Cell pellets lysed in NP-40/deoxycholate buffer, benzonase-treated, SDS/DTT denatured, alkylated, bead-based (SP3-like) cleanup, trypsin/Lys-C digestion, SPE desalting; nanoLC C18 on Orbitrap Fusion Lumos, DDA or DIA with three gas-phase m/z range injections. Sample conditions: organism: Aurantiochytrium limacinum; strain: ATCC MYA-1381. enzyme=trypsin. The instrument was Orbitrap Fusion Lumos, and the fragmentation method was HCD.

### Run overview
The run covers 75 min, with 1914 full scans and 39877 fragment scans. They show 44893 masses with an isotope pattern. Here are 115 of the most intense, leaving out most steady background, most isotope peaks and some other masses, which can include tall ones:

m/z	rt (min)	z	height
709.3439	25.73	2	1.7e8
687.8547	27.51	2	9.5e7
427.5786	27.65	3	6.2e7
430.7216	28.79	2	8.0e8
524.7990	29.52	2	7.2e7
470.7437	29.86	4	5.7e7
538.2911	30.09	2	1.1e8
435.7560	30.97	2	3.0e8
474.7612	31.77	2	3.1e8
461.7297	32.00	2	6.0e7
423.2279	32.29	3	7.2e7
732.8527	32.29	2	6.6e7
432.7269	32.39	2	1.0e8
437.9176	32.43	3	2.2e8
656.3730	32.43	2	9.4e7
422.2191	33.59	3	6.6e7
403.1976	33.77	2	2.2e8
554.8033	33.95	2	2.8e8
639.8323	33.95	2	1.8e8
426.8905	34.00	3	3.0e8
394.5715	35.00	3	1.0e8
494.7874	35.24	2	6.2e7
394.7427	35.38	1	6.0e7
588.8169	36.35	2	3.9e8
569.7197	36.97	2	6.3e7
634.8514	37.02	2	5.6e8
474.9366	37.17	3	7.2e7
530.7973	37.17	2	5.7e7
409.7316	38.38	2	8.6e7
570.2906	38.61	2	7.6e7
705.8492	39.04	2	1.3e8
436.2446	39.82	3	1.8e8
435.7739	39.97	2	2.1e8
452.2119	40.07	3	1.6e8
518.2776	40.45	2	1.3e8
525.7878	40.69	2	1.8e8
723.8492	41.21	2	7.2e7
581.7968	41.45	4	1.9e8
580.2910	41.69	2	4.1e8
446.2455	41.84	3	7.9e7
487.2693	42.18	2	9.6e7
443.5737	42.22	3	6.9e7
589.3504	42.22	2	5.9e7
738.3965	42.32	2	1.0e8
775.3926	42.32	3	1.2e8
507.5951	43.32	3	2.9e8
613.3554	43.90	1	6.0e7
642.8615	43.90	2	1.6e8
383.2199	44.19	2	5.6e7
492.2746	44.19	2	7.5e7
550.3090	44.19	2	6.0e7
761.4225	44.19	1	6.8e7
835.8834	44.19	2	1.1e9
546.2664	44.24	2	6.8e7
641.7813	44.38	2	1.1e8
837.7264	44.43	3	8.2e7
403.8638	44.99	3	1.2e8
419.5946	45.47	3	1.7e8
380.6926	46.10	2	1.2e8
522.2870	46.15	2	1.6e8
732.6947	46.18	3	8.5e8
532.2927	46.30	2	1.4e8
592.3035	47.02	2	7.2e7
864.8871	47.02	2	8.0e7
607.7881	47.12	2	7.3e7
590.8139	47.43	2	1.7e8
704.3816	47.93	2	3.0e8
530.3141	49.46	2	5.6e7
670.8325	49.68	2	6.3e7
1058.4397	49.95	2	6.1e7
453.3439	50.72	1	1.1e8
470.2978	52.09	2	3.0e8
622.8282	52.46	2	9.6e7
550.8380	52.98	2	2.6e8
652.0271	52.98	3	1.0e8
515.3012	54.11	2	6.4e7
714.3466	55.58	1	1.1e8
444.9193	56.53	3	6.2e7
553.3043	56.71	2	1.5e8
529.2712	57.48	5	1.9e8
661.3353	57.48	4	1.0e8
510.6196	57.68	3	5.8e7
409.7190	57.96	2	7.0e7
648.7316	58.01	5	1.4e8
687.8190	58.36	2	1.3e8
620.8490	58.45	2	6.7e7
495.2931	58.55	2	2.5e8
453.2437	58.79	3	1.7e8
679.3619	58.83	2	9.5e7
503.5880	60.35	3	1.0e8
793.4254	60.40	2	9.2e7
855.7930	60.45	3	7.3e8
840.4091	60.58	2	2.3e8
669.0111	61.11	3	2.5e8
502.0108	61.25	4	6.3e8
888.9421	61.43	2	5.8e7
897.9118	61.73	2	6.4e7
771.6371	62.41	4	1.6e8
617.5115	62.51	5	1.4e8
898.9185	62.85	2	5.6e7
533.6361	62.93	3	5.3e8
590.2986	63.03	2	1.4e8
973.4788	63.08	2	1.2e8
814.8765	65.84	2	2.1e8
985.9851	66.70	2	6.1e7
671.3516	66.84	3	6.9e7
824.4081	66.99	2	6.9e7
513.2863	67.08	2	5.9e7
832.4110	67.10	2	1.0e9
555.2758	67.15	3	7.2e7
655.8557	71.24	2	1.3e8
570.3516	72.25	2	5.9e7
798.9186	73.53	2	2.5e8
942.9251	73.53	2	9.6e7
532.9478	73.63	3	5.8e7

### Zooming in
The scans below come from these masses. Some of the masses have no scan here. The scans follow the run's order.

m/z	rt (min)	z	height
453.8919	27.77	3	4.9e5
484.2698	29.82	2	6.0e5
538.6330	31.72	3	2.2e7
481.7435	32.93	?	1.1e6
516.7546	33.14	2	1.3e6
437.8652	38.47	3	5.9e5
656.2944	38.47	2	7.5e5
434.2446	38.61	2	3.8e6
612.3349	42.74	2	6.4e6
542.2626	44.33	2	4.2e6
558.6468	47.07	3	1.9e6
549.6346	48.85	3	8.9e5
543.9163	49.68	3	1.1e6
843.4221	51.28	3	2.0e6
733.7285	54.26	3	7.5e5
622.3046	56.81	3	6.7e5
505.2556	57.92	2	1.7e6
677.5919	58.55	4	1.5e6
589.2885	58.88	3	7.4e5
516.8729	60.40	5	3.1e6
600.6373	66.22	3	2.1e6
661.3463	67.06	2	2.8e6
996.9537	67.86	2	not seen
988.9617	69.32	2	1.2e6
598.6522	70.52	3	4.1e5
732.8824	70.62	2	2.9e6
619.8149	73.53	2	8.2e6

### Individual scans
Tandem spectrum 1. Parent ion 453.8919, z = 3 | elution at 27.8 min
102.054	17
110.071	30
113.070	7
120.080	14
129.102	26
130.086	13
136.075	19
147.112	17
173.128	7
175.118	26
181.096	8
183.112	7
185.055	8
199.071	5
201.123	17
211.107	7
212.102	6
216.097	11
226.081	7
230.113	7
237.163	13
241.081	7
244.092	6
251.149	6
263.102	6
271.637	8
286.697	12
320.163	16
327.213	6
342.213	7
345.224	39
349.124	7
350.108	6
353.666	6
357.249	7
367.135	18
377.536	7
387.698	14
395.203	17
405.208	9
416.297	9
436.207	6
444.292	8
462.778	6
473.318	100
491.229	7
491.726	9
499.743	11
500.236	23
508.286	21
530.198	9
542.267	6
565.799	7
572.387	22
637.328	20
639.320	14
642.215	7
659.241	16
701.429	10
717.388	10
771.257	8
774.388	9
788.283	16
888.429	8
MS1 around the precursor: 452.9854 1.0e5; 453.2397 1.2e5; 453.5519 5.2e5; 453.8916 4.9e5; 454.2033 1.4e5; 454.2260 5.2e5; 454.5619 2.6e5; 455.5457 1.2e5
Best candidate: DNHYEEVGLRK
How sure: confident, 99%
Peak labels: {"102.054": "E immonium", "110.071": "H immonium", "129.102": "y1-H2O", "130.086": "y1-NH3", "136.075": "Y immonium", "147.112": "y1", "237.163": "y4++", "286.697": "y5++", "327.213": "internal GLR", "342.213": "y6-H2O++", "349.124": "b3-H2O", "350.108": "b3-NH3", "367.135": "b3", "377.536": "y9+++", "416.297": "y3", "473.318": "y4", "530.198": "b4", "565.799": "y9++", "572.387": "y5", "642.215": "b5-NH3", "659.241": "b5", "701.429": "y6", "771.257": "b6-NH3", "788.283": "b6"}

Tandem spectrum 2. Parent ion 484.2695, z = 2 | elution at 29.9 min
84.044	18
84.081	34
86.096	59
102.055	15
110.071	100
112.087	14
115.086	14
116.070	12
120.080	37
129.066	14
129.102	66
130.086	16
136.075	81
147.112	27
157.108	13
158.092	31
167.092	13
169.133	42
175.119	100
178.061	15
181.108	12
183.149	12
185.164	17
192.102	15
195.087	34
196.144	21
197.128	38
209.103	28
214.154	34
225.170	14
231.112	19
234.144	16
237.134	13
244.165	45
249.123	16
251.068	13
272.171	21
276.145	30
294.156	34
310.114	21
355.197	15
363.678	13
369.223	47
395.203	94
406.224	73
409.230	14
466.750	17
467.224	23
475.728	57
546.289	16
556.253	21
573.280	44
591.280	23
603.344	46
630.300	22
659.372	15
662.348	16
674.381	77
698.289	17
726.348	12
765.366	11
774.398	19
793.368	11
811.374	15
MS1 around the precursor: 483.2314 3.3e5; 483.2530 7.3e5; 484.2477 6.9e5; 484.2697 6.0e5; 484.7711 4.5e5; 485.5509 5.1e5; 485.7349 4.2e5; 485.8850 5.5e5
Best candidate: GVHASEIVR
How sure: confident, 98%
Peak labels: {"84.044": "E-H2O immonium", "86.096": "L/I immonium", "102.055": "E immonium", "110.071": "H immonium", "112.087": "R-NH3 immonium", "129.102": "a2", "157.108": "y1-H2O", "158.092": "y1-NH3", "175.119": "y1", "276.145": "b3-H2O", "294.156": "b3", "395.203": "internal VHAS", "406.224": "y7++", "603.344": "y5", "674.381": "y6"}

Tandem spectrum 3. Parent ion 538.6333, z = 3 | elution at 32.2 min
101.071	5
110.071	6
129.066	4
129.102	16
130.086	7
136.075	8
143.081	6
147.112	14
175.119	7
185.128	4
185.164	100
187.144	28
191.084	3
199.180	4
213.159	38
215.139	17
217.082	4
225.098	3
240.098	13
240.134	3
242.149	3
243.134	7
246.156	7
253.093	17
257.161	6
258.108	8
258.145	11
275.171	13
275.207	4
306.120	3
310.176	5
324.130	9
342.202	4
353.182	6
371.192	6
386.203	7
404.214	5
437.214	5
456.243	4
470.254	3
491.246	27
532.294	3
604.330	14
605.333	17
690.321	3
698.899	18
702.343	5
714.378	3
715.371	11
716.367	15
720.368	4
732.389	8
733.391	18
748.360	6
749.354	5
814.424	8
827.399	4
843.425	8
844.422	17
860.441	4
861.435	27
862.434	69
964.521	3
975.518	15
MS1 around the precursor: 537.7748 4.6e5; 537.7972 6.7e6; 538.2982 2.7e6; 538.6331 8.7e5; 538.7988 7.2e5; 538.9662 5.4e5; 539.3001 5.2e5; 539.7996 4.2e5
Best candidate: DHAILVGTYRPDKK as its M+1 isotope
How sure: probable, 90%
Peak labels: {"110.071": "H immonium", "129.102": "y1-H2O", "130.086": "y1-NH3", "136.075": "Y immonium", "147.112": "y1", "225.098": "a2", "253.093": "b2", "275.207": "y2", "306.120": "b3-H2O", "324.130": "b3", "437.214": "b4", "532.294": "y9++", "964.521": "y8"}

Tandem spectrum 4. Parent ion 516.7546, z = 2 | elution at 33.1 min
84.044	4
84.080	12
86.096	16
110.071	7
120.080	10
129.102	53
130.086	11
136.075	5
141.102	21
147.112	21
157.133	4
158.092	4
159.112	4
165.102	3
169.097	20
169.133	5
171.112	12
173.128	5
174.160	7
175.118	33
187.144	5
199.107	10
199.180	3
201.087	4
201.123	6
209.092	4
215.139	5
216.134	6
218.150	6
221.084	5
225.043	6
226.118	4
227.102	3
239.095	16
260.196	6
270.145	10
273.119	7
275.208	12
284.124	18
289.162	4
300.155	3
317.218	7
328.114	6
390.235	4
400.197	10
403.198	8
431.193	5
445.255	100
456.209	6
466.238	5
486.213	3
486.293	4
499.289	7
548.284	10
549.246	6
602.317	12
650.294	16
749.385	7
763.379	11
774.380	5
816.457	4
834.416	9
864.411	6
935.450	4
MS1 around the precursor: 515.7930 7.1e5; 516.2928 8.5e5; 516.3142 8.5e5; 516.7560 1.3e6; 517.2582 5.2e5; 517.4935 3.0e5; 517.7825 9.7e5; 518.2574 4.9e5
Best candidate: PADFPDDKK
How sure: confident, 99%
Peak labels: {"84.080": "K-NH3 immonium", "120.080": "F immonium", "129.102": "y1-H2O", "130.086": "y1-NH3", "141.102": "a2", "147.112": "y1", "169.097": "b2", "275.208": "y2", "284.124": "b3", "328.114": "internal PDD", "390.235": "y3", "403.198": "a4", "431.193": "b4", "456.209": "internal PDDK", "602.317": "y5", "749.385": "y6", "864.411": "y7", "935.450": "y8"}

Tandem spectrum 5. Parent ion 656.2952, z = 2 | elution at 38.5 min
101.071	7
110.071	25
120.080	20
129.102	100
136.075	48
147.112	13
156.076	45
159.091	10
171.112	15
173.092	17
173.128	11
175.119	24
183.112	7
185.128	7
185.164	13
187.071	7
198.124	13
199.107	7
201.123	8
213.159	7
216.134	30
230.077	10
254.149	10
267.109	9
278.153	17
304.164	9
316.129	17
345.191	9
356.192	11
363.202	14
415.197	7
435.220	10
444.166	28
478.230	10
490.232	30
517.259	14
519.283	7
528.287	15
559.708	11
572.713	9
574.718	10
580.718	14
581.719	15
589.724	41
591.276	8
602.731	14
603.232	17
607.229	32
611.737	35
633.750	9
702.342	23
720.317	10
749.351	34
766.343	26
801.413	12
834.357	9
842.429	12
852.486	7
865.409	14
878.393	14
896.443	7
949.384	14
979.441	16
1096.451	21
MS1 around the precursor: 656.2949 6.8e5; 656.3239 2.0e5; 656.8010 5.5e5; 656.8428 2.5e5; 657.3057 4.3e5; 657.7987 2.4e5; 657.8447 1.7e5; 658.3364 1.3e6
Best candidate: SKFDNLYGCQH
How sure: confident, 99%
Peak labels: {"101.071": "Q immonium", "110.071": "H immonium", "120.080": "F immonium", "136.075": "Y immonium", "156.076": "y1", "198.124": "b2-H2O", "199.107": "b2-NH3", "216.134": "b2", "267.109": "y2-NH3", "345.191": "b3-H2O", "363.202": "b3", "444.166": "y4", "478.230": "b4", "490.232": "internal FDNL", "607.229": "y5", "720.317": "y6", "834.357": "y7", "949.384": "y8", "1096.451": "y9"}

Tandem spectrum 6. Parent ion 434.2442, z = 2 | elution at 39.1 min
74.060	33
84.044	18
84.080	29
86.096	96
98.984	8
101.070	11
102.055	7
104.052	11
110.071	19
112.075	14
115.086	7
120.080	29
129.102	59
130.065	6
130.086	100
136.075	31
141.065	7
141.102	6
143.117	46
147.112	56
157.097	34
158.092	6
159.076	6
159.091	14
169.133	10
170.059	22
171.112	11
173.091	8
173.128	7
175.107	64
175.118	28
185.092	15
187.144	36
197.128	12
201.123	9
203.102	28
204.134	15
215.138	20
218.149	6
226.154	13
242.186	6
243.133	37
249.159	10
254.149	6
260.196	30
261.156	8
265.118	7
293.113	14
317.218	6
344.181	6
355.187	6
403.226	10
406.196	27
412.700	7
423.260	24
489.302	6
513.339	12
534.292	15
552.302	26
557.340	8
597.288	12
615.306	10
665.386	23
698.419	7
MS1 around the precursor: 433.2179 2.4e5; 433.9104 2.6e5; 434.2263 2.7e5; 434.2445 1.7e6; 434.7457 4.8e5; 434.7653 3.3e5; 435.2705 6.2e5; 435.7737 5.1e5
Best candidate: TTIEYLK
How sure: confident, 98%
Peak labels: {"74.060": "a1", "84.044": "E-H2O immonium", "84.080": "K-NH3 immonium", "86.096": "L/I immonium", "102.055": "E immonium", "129.102": "y1-H2O", "130.086": "y1-NH3", "136.075": "Y immonium", "147.112": "y1", "175.107": "a2", "185.092": "b2-H2O", "187.144": "internal TI-CO", "197.128": "internal TI-H2O", "203.102": "b2", "215.138": "internal TI", "242.186": "y2-H2O", "243.133": "internal IE", "260.196": "y2", "265.118": "internal EY-CO", "293.113": "internal EY", "344.181": "internal TIE", "406.196": "internal IEY", "423.260": "y3", "534.292": "y4-H2O", "552.302": "y4", "665.386": "y5"}

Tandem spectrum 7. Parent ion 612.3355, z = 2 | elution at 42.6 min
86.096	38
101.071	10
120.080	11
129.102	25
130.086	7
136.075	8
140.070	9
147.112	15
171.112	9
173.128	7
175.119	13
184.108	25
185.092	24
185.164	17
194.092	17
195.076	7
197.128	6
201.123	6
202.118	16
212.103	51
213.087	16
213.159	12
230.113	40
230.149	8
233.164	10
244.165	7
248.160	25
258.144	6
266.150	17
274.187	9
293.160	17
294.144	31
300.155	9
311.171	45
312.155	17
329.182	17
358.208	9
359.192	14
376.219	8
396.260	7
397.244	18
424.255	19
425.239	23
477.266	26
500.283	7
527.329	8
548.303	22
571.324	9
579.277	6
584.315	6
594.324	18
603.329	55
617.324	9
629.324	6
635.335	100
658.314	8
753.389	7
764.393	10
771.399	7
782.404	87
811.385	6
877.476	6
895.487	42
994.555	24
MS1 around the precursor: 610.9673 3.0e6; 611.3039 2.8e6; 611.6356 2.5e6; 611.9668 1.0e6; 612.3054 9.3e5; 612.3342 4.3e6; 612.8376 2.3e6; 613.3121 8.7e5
Best candidate: QTVLFSATQTK
How sure: confident, 99%
Peak labels: {"86.096": "L/I immonium", "101.071": "a1", "120.080": "F immonium", "129.102": "y1-H2O", "130.086": "y1-NH3", "147.112": "y1", "173.128": "internal TV-CO", "185.164": "internal VL-CO", "201.123": "internal TV", "202.118": "a2", "212.103": "b2-H2O", "213.087": "b2-NH3", "213.159": "internal VL", "230.113": "b2", "230.149": "y2-H2O", "248.160": "y2", "311.171": "b3-H2O", "312.155": "b3-NH3", "329.182": "b3", "358.208": "y3-H2O", "359.192": "y3-NH3", "376.219": "y3", "424.255": "b4-H2O", "425.239": "b4-NH3", "477.266": "y4", "548.303": "y5", "571.324": "b5-H2O", "603.329": "prec-H2O++", "617.324": "y6-H2O", "635.335": "y6", "764.393": "y7-H2O", "782.404": "y7", "877.476": "y8-H2O", "895.487": "y8", "994.555": "y9"}

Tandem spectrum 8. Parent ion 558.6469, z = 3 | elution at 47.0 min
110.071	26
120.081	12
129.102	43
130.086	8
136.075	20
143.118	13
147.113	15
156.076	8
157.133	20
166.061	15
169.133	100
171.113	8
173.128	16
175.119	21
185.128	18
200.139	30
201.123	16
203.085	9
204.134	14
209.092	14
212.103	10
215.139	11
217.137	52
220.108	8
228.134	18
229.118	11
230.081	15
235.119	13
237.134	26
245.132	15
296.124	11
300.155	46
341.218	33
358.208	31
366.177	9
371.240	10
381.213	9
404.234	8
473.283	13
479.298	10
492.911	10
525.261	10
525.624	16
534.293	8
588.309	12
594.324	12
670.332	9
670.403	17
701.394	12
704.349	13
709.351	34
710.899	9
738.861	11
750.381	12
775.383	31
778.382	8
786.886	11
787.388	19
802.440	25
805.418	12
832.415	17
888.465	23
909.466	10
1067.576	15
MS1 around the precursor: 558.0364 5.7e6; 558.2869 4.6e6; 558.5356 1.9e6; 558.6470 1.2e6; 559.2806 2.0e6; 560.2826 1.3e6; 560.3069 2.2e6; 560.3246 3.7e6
Best candidate: VHEIKPYHLWPVR
How sure: probable, 90%
Peak labels: {"110.071": "H immonium", "136.075": "Y immonium", "175.119": "y1", "237.134": "b2", "366.177": "b3", "371.240": "y3", "404.234": "y6++", "525.624": "y12+++", "534.293": "y8++", "670.403": "y5", "1067.576": "y8"}

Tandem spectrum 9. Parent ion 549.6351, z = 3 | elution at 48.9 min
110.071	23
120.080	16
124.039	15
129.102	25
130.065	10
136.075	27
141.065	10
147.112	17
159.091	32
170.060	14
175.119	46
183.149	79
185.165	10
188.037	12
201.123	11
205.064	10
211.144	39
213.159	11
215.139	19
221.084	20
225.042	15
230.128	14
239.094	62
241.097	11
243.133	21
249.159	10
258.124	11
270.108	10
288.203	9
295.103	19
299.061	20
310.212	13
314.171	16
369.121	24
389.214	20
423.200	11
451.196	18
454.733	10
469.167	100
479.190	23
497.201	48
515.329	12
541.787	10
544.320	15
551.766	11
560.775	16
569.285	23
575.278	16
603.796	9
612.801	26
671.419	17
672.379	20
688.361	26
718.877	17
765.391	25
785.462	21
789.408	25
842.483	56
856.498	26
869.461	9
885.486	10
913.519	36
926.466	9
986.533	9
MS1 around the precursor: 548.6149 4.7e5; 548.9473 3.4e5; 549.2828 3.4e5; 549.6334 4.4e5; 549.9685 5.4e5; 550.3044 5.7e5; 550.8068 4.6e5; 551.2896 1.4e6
Best candidate: PIVLSPNHTIADVDR
How sure: confident, 99%
Peak labels: {"110.071": "H immonium", "175.119": "y1", "183.149": "a2", "211.144": "b2", "310.212": "b3", "389.214": "y3", "454.733": "y8-H2O++", "560.775": "y10-NH3++", "569.285": "y10++", "575.278": "y5", "603.796": "y11-H2O++", "612.801": "y11++", "688.361": "y6", "718.877": "y13++", "789.408": "y7", "926.466": "y8"}

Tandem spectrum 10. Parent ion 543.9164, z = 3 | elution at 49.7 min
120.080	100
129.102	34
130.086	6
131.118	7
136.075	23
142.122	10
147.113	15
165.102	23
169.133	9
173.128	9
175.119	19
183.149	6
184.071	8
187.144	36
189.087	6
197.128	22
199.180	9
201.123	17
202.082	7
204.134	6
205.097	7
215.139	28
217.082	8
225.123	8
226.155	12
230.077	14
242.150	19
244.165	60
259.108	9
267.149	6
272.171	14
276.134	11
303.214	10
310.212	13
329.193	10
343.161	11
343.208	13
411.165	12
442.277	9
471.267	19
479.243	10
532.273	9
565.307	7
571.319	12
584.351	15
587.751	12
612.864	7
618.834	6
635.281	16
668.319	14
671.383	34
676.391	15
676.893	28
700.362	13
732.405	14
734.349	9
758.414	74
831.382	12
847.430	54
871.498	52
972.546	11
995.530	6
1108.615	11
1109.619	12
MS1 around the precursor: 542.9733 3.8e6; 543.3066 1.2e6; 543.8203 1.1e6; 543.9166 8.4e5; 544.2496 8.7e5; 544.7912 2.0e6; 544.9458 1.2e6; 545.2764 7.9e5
Best candidate: NDLINNDYCFDRK
How sure: confident, 98%
Peak labels: {"120.080": "F immonium", "129.102": "y1-H2O", "130.086": "y1-NH3", "136.075": "Y immonium", "147.113": "y1", "202.082": "a2", "230.077": "b2", "303.214": "y2", "343.161": "b3", "565.307": "y4", "587.751": "y9++", "635.281": "y10-H2O++", "668.319": "y5", "831.382": "y6"}

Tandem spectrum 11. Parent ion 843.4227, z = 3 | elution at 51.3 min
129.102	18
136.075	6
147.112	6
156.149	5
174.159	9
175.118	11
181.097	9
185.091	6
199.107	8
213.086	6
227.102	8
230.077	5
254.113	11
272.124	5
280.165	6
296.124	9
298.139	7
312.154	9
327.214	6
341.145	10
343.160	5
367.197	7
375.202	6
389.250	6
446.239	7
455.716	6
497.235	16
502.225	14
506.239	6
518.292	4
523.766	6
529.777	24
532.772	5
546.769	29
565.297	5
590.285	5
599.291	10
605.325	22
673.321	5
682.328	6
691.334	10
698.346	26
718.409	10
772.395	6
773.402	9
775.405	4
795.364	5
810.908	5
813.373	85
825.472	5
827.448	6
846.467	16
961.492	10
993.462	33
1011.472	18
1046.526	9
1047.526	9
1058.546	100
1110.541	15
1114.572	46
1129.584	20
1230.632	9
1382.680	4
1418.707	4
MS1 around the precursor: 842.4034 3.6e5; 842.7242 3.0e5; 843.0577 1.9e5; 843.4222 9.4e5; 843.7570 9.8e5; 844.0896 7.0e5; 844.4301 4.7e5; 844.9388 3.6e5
Best candidate: RDETPVDPTVSTTAPDQISE(+14.02)TVR
How sure: likely, 70%
Alternatives: RDETPVDPTVSTTAPDQISETVR(+14.02), unlikely, 15%
Peak labels (best match): {"175.118": "y1", "181.097": "internal TP-H2O", "185.091": "internal DP-CO", "199.107": "internal TP", "213.086": "internal DP", "312.154": "internal PVD", "341.145": "internal PDQ", "455.716": "b8++", "497.235": "b9-H2O++", "502.225": "b4", "506.239": "b9++", "518.292": "y4", "529.777": "y9++", "546.769": "b10-H2O++", "565.297": "y10++", "590.285": "b11-H2O++", "599.291": "b11++", "605.325": "y5", "691.334": "b13-H2O++", "698.346": "b6", "718.409": "y6", "795.364": "b7-H2O", "813.373": "b7", "846.467": "y7", "961.492": "y8", "993.462": "b9-H2O", "1011.472": "b9", "1058.546": "y9", "1110.541": "b10", "1129.584": "y10", "1230.632": "y11", "1418.707": "y13"}

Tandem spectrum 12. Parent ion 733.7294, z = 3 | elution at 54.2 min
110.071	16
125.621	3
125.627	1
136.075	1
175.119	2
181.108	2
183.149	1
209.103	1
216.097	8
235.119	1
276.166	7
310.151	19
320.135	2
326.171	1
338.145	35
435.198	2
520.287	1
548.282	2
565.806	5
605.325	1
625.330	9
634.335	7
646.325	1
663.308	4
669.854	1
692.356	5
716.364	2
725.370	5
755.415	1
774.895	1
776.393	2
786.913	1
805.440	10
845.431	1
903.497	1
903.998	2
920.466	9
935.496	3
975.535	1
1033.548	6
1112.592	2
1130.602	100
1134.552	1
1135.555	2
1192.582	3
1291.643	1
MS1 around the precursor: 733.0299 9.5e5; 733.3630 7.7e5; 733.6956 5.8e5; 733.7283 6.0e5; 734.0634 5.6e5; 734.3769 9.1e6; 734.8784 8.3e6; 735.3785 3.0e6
Best candidate: TNIPSIYAGGDVIKGPM(+15.99)LAHK as its M+1 isotope
How sure: possible, 40%
Peak labels: {"110.071": "H immonium", "136.075": "Y immonium", "216.097": "b2", "669.854": "y13++", "786.913": "y15++", "903.497": "y18-CH4SO++", "903.998": "y18-CH4SO++ M+1", "935.496": "y18++"}

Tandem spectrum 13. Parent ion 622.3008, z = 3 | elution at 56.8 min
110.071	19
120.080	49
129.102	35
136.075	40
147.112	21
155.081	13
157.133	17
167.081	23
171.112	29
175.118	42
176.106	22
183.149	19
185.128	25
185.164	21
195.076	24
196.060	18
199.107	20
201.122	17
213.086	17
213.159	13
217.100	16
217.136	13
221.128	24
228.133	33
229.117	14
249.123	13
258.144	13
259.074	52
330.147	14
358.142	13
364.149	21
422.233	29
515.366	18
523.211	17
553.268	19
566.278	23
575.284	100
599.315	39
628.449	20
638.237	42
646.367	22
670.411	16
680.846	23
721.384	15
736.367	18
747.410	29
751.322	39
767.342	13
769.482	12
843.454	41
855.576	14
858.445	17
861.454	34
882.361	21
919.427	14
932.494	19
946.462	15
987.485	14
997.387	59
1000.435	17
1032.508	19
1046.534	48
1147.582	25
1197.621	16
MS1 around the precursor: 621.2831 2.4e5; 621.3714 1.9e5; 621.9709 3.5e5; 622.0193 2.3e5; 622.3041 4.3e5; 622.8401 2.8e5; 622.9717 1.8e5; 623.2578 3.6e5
Best candidate: EM(+15.99)VQYPIEHADLFQK as its M+1 isotope
How sure: likely, 65%
Alternatives: EM(+15.99)VQ(+0.98)YPIEHADLFQK, unlikely, 20%
Peak labels (best match): {"110.071": "H immonium", "120.080": "F immonium", "129.102": "y1-H2O", "136.075": "Y immonium", "147.112": "y1", "213.086": "b2-CH4SO", "258.144": "y2-NH3", "259.074": "b2-H2O", "358.142": "b3-H2O", "599.315": "y10++", "680.846": "y11++", "721.384": "y6", "736.367": "y12-NH3++", "858.445": "y7", "987.485": "y8", "1197.621": "y10"}

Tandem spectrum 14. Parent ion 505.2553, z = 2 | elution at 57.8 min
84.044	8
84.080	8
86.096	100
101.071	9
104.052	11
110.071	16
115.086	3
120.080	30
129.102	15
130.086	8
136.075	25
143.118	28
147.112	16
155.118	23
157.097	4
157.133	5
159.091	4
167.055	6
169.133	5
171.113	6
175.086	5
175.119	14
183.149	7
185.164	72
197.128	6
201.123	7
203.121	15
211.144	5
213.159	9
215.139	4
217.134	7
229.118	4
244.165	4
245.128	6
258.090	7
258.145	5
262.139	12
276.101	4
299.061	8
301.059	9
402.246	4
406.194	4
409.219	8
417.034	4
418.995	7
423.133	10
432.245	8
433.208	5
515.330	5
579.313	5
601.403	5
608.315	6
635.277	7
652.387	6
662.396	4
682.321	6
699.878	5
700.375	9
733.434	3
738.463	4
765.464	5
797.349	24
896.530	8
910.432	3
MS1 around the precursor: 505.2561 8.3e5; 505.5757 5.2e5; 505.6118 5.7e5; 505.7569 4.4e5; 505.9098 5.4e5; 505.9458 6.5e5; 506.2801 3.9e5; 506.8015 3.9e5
Best candidate: VIDCFGLDK
How sure: confident, 99%
Peak labels: {"84.080": "K-NH3 immonium", "86.096": "L/I immonium", "120.080": "F immonium", "129.102": "y1-H2O", "130.086": "y1-NH3", "143.118": "internal GL-CO", "147.112": "y1", "171.113": "internal GL", "185.164": "a2", "201.123": "internal ID-CO", "213.159": "b2", "229.118": "internal ID", "262.139": "y2", "423.133": "internal DCFG", "432.245": "y4", "433.208": "internal FGLD", "579.313": "y5", "682.321": "y6", "797.349": "y7", "910.432": "y8"}

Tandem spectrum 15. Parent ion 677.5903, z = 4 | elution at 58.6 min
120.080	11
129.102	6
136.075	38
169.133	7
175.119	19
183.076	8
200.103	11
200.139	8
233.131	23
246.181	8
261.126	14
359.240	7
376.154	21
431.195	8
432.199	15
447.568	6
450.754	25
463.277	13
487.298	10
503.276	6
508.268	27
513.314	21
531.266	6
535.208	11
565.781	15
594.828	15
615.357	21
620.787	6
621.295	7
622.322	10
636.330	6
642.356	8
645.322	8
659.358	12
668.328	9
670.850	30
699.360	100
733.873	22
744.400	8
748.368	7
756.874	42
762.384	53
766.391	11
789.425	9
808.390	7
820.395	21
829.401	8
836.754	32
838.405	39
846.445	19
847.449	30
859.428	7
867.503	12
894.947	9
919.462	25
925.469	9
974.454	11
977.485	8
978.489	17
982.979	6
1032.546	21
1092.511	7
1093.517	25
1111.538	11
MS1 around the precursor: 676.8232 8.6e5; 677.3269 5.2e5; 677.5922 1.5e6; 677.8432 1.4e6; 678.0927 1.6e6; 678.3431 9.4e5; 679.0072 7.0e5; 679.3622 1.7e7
Best candidate: not identified

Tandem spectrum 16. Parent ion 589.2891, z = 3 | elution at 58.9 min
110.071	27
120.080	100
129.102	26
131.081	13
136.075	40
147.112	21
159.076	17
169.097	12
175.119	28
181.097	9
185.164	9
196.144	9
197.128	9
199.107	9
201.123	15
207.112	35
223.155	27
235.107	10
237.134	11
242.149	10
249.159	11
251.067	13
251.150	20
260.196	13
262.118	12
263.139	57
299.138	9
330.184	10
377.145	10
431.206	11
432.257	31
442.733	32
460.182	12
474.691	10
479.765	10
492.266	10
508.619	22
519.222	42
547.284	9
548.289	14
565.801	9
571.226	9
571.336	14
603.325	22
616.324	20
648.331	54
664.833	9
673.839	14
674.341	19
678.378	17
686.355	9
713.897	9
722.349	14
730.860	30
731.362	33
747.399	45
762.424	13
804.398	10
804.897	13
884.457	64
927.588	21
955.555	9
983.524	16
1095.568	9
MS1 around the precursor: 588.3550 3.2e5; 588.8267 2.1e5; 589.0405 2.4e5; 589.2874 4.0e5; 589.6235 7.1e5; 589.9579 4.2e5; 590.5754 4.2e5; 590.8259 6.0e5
Best candidate: ASFNDTFVHVTDISGR
How sure: confident, 99%
Peak labels: {"110.071": "H immonium", "120.080": "F immonium", "131.081": "a2", "159.076": "b2", "175.119": "y1", "201.123": "internal VT", "207.112": "internal SF-CO", "235.107": "internal SF", "237.134": "internal VH", "262.118": "internal FN", "377.145": "internal FND", "432.257": "y4", "442.733": "y8++", "492.266": "y9++", "547.284": "y5", "565.801": "y10++", "616.324": "y11++", "648.331": "y6", "664.833": "y12-H2O++", "673.839": "y12++", "674.341": "y12++ M+1", "722.349": "y13-NH3++", "730.860": "y13++", "731.362": "y13++ M+1", "747.399": "y7", "804.398": "y14++", "804.897": "y14++ M+1", "884.457": "y8", "983.524": "y9"}

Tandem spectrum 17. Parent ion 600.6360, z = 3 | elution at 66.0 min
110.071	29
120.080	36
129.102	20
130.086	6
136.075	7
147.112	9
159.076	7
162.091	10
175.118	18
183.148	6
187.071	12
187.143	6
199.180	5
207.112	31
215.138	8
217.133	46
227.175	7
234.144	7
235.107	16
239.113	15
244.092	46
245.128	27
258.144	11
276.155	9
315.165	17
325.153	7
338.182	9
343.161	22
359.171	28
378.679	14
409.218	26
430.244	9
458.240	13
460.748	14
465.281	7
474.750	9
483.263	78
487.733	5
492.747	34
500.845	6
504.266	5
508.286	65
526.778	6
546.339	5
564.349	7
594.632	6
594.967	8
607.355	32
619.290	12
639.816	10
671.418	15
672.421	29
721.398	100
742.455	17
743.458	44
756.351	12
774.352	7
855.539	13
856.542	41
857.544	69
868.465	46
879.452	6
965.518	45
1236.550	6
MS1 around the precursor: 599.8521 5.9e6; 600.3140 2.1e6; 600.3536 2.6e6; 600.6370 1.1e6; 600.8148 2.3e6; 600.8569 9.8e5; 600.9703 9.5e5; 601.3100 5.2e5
Best candidate: unassigned

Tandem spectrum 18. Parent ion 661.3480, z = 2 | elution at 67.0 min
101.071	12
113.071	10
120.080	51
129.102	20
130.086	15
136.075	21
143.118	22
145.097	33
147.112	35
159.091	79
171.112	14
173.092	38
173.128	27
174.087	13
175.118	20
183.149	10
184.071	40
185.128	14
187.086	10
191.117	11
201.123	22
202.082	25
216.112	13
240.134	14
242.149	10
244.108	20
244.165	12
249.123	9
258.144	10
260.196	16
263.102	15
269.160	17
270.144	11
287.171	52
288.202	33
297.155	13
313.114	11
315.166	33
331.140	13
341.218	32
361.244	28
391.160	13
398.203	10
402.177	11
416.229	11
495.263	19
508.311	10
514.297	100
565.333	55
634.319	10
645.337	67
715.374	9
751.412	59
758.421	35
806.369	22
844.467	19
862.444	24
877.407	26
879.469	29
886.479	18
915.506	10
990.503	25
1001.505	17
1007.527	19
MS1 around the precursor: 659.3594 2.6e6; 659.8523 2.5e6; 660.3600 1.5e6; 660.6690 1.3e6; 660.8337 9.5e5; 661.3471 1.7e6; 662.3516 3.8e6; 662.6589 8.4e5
Best candidate: GSGLQQWGFTLK
How sure: confident, 99%
Peak labels: {"101.071": "Q immonium", "120.080": "F immonium", "129.102": "y1-H2O", "130.086": "y1-NH3", "147.112": "y1", "159.091": "W immonium", "174.087": "a3", "184.071": "b3-H2O", "202.082": "b3", "240.134": "internal SGL-H2O", "258.144": "internal SGL", "260.196": "y2", "287.171": "a4", "297.155": "b4-H2O", "315.166": "b4", "361.244": "y3", "495.263": "y8-H2O++", "508.311": "y4", "565.333": "y5", "751.412": "y6", "862.444": "y7-NH3", "879.469": "y7", "990.503": "y8-NH3", "1007.527": "y8"}

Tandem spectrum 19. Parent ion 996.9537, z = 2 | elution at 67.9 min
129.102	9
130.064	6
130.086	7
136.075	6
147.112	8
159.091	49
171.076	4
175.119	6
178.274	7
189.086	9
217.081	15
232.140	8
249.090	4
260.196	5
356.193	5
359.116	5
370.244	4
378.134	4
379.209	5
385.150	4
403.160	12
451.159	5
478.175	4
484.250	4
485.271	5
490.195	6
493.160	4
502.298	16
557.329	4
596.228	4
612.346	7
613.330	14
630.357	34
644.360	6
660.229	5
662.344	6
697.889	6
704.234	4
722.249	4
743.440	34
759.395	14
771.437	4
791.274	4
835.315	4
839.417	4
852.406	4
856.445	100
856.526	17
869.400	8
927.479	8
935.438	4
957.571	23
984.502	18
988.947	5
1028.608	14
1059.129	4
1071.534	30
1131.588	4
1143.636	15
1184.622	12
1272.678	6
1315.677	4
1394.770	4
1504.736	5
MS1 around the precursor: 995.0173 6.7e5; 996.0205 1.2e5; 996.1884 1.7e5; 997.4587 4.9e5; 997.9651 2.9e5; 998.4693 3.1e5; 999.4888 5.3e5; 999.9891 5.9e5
Best candidate: M(+15.99)TEDGDMLPGAPPPWFGR as its M+3 isotope
How sure: confident, 98%
Peak labels: {"159.091": "W immonium", "175.119": "y1", "232.140": "y2", "249.090": "b2", "378.134": "b3", "379.209": "y3", "493.160": "b4", "662.344": "y5", "759.395": "y6", "839.417": "y7-NH3", "856.445": "y7", "927.479": "y8", "984.502": "y9"}

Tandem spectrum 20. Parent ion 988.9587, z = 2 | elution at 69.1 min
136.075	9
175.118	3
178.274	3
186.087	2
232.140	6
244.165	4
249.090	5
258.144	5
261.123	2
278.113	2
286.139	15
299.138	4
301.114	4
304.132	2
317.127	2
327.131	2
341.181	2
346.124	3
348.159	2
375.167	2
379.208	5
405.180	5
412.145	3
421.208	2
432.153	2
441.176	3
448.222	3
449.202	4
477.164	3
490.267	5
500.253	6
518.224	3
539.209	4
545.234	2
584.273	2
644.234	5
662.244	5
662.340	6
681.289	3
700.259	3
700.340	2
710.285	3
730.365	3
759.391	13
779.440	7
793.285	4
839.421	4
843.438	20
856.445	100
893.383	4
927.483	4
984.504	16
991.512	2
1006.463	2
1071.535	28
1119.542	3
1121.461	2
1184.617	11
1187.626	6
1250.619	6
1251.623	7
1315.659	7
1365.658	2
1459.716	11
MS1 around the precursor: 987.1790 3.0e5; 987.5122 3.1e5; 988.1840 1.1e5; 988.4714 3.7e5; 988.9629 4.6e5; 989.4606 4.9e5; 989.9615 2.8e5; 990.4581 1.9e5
Best candidate: MTEDGDMLPGAPPPWFGR as its M+3 isotope
How sure: confident, 98%
Peak labels: {"175.118": "y1", "232.140": "y2", "346.124": "internal TED", "379.208": "y3", "477.164": "b4", "662.340": "y5", "759.391": "y6", "839.421": "y7-NH3", "856.445": "y7", "927.483": "y8", "984.504": "y9"}

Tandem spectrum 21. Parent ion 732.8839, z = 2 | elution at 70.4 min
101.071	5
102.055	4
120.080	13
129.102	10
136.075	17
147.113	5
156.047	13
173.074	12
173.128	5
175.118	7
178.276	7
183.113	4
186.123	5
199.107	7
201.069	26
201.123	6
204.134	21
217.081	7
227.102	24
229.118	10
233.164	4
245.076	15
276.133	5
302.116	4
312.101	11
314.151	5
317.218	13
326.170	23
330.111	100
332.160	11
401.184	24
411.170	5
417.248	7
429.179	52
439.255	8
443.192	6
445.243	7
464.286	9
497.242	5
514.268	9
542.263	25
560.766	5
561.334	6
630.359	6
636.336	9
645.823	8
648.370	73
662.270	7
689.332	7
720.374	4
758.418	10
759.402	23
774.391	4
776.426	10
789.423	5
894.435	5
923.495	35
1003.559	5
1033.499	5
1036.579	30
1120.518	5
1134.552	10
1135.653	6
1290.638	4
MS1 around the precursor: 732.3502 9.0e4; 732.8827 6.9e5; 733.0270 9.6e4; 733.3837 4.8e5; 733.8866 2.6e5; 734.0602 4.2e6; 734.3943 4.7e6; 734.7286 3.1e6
Best candidate: CPEVLFQPSFIGK
How sure: confident, 99%
Peak labels: {"101.071": "Q immonium", "102.055": "E immonium", "120.080": "F immonium", "129.102": "y1-H2O", "147.113": "y1", "173.074": "a2", "186.123": "y2-H2O", "199.107": "internal PE-CO", "201.069": "b2", "201.123": "internal EV-CO", "204.134": "y2", "227.102": "internal PE", "229.118": "internal EV", "276.133": "internal FQ", "302.116": "a3", "312.101": "b3-H2O", "314.151": "internal PSF-H2O", "317.218": "y3", "326.170": "internal PEV", "330.111": "b3", "332.160": "internal PSF", "401.184": "a4", "411.170": "b4-H2O", "429.179": "b4", "439.255": "internal PEVL", "445.243": "internal PSFI", "464.286": "y4", "514.268": "a5", "542.263": "b5", "630.359": "y6-H2O", "648.370": "y6", "689.332": "b6", "758.418": "y7-H2O", "759.402": "y7-NH3", "776.426": "y7", "923.495": "y8", "1036.579": "y9", "1135.653": "y10"}

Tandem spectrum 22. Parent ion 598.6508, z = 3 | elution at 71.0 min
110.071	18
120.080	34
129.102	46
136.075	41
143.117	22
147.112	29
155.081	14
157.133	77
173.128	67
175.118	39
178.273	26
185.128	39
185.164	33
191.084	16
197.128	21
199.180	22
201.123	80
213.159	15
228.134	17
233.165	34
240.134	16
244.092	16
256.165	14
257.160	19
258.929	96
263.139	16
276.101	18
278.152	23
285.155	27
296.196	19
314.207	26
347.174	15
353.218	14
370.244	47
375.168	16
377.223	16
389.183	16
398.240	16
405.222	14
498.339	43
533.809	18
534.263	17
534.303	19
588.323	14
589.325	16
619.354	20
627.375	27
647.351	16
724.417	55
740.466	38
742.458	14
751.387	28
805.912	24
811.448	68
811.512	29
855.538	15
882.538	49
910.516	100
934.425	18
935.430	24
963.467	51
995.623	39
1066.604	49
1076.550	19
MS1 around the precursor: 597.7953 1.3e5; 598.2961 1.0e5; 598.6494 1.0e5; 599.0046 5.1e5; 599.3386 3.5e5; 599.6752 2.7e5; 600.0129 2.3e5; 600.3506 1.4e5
Best candidate: AIGPLHELPDYNWLR
How sure: probable, 85%
Peak labels: {"110.071": "H immonium", "136.075": "Y immonium", "157.133": "a2", "175.118": "y1", "185.128": "b2", "405.222": "internal GPLH", "588.323": "y4", "751.387": "y5", "910.516": "b9-H2O", "963.467": "y7", "1076.550": "y8"}

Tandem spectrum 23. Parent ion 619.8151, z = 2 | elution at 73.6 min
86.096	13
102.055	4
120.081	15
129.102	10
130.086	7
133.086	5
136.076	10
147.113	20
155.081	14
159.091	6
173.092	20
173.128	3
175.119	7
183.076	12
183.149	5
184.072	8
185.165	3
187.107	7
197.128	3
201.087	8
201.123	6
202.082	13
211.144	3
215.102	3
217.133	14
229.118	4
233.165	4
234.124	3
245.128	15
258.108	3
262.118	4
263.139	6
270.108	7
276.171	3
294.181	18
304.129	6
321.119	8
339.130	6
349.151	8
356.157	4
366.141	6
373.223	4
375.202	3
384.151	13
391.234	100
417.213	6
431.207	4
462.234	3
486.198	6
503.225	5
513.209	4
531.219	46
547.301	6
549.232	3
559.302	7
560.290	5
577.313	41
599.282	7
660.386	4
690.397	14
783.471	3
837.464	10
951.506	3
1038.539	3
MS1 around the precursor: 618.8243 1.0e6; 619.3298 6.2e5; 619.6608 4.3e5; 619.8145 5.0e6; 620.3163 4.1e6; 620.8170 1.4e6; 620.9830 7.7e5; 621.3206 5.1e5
Best candidate: EASNFLWPFK
How sure: confident, 99%
Peak labels: {"86.096": "L/I immonium", "102.055": "a1", "120.081": "F immonium", "129.102": "y1-H2O", "130.086": "y1-NH3", "147.113": "y1", "159.091": "W immonium", "173.092": "a2", "183.076": "b2-H2O", "184.072": "internal SN-H2O", "201.087": "b2", "202.082": "internal SN", "217.133": "internal PF-CO", "234.124": "internal NF-CO", "245.128": "internal PF", "262.118": "internal NF", "270.108": "b3-H2O", "276.171": "y2-H2O", "294.181": "y2", "349.151": "internal SNF", "373.223": "y3-H2O", "375.202": "internal NFL", "384.151": "b4-H2O", "391.234": "y3", "431.207": "internal WPF", "462.234": "internal SNFL", "531.219": "b5-H2O", "549.232": "b5", "559.302": "y4-H2O", "560.290": "y4-NH3", "577.313": "y4", "690.397": "y5", "837.464": "y6", "951.506": "y7", "1038.539": "y8"}

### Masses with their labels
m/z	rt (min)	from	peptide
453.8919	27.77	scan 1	DNHYEEVGLRK
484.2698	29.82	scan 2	GVHASEIVR
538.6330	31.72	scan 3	DHAILVGTYRPDKK as its M+1 isotope
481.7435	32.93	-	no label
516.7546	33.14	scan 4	PADFPDDKK
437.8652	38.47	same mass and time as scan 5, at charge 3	SKFDNLYGCQH
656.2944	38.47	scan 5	SKFDNLYGCQH
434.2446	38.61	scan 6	TTIEYLK
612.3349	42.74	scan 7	QTVLFSATQTK
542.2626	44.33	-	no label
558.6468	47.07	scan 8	VHEIKPYHLWPVR
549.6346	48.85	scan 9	PIVLSPNHTIADVDR
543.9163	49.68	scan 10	NDLINNDYCFDRK
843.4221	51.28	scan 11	RDETPVDPTVSTTAPDQISE(+14.02)TVR (site uncertain)
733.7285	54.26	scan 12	TNIPSIYAGGDVIKGPM(+15.99)LAHK as its M+1 isotope (only a guess)
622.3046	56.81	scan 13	EM(+15.99)VQYPIEHADLFQK as its M+1 isotope (uncertain)
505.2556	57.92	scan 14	VIDCFGLDK
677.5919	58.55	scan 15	no label
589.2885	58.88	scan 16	ASFNDTFVHVTDISGR
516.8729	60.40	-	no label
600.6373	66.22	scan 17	no label
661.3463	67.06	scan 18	GSGLQQWGFTLK
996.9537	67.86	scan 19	M(+15.99)TEDGDMLPGAPPPWFGR as its M+3 isotope
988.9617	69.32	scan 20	MTEDGDMLPGAPPPWFGR as its M+3 isotope
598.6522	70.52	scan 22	AIGPLHELPDYNWLR
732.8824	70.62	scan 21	CPEVLFQPSFIGK
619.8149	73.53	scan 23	EASNFLWPFK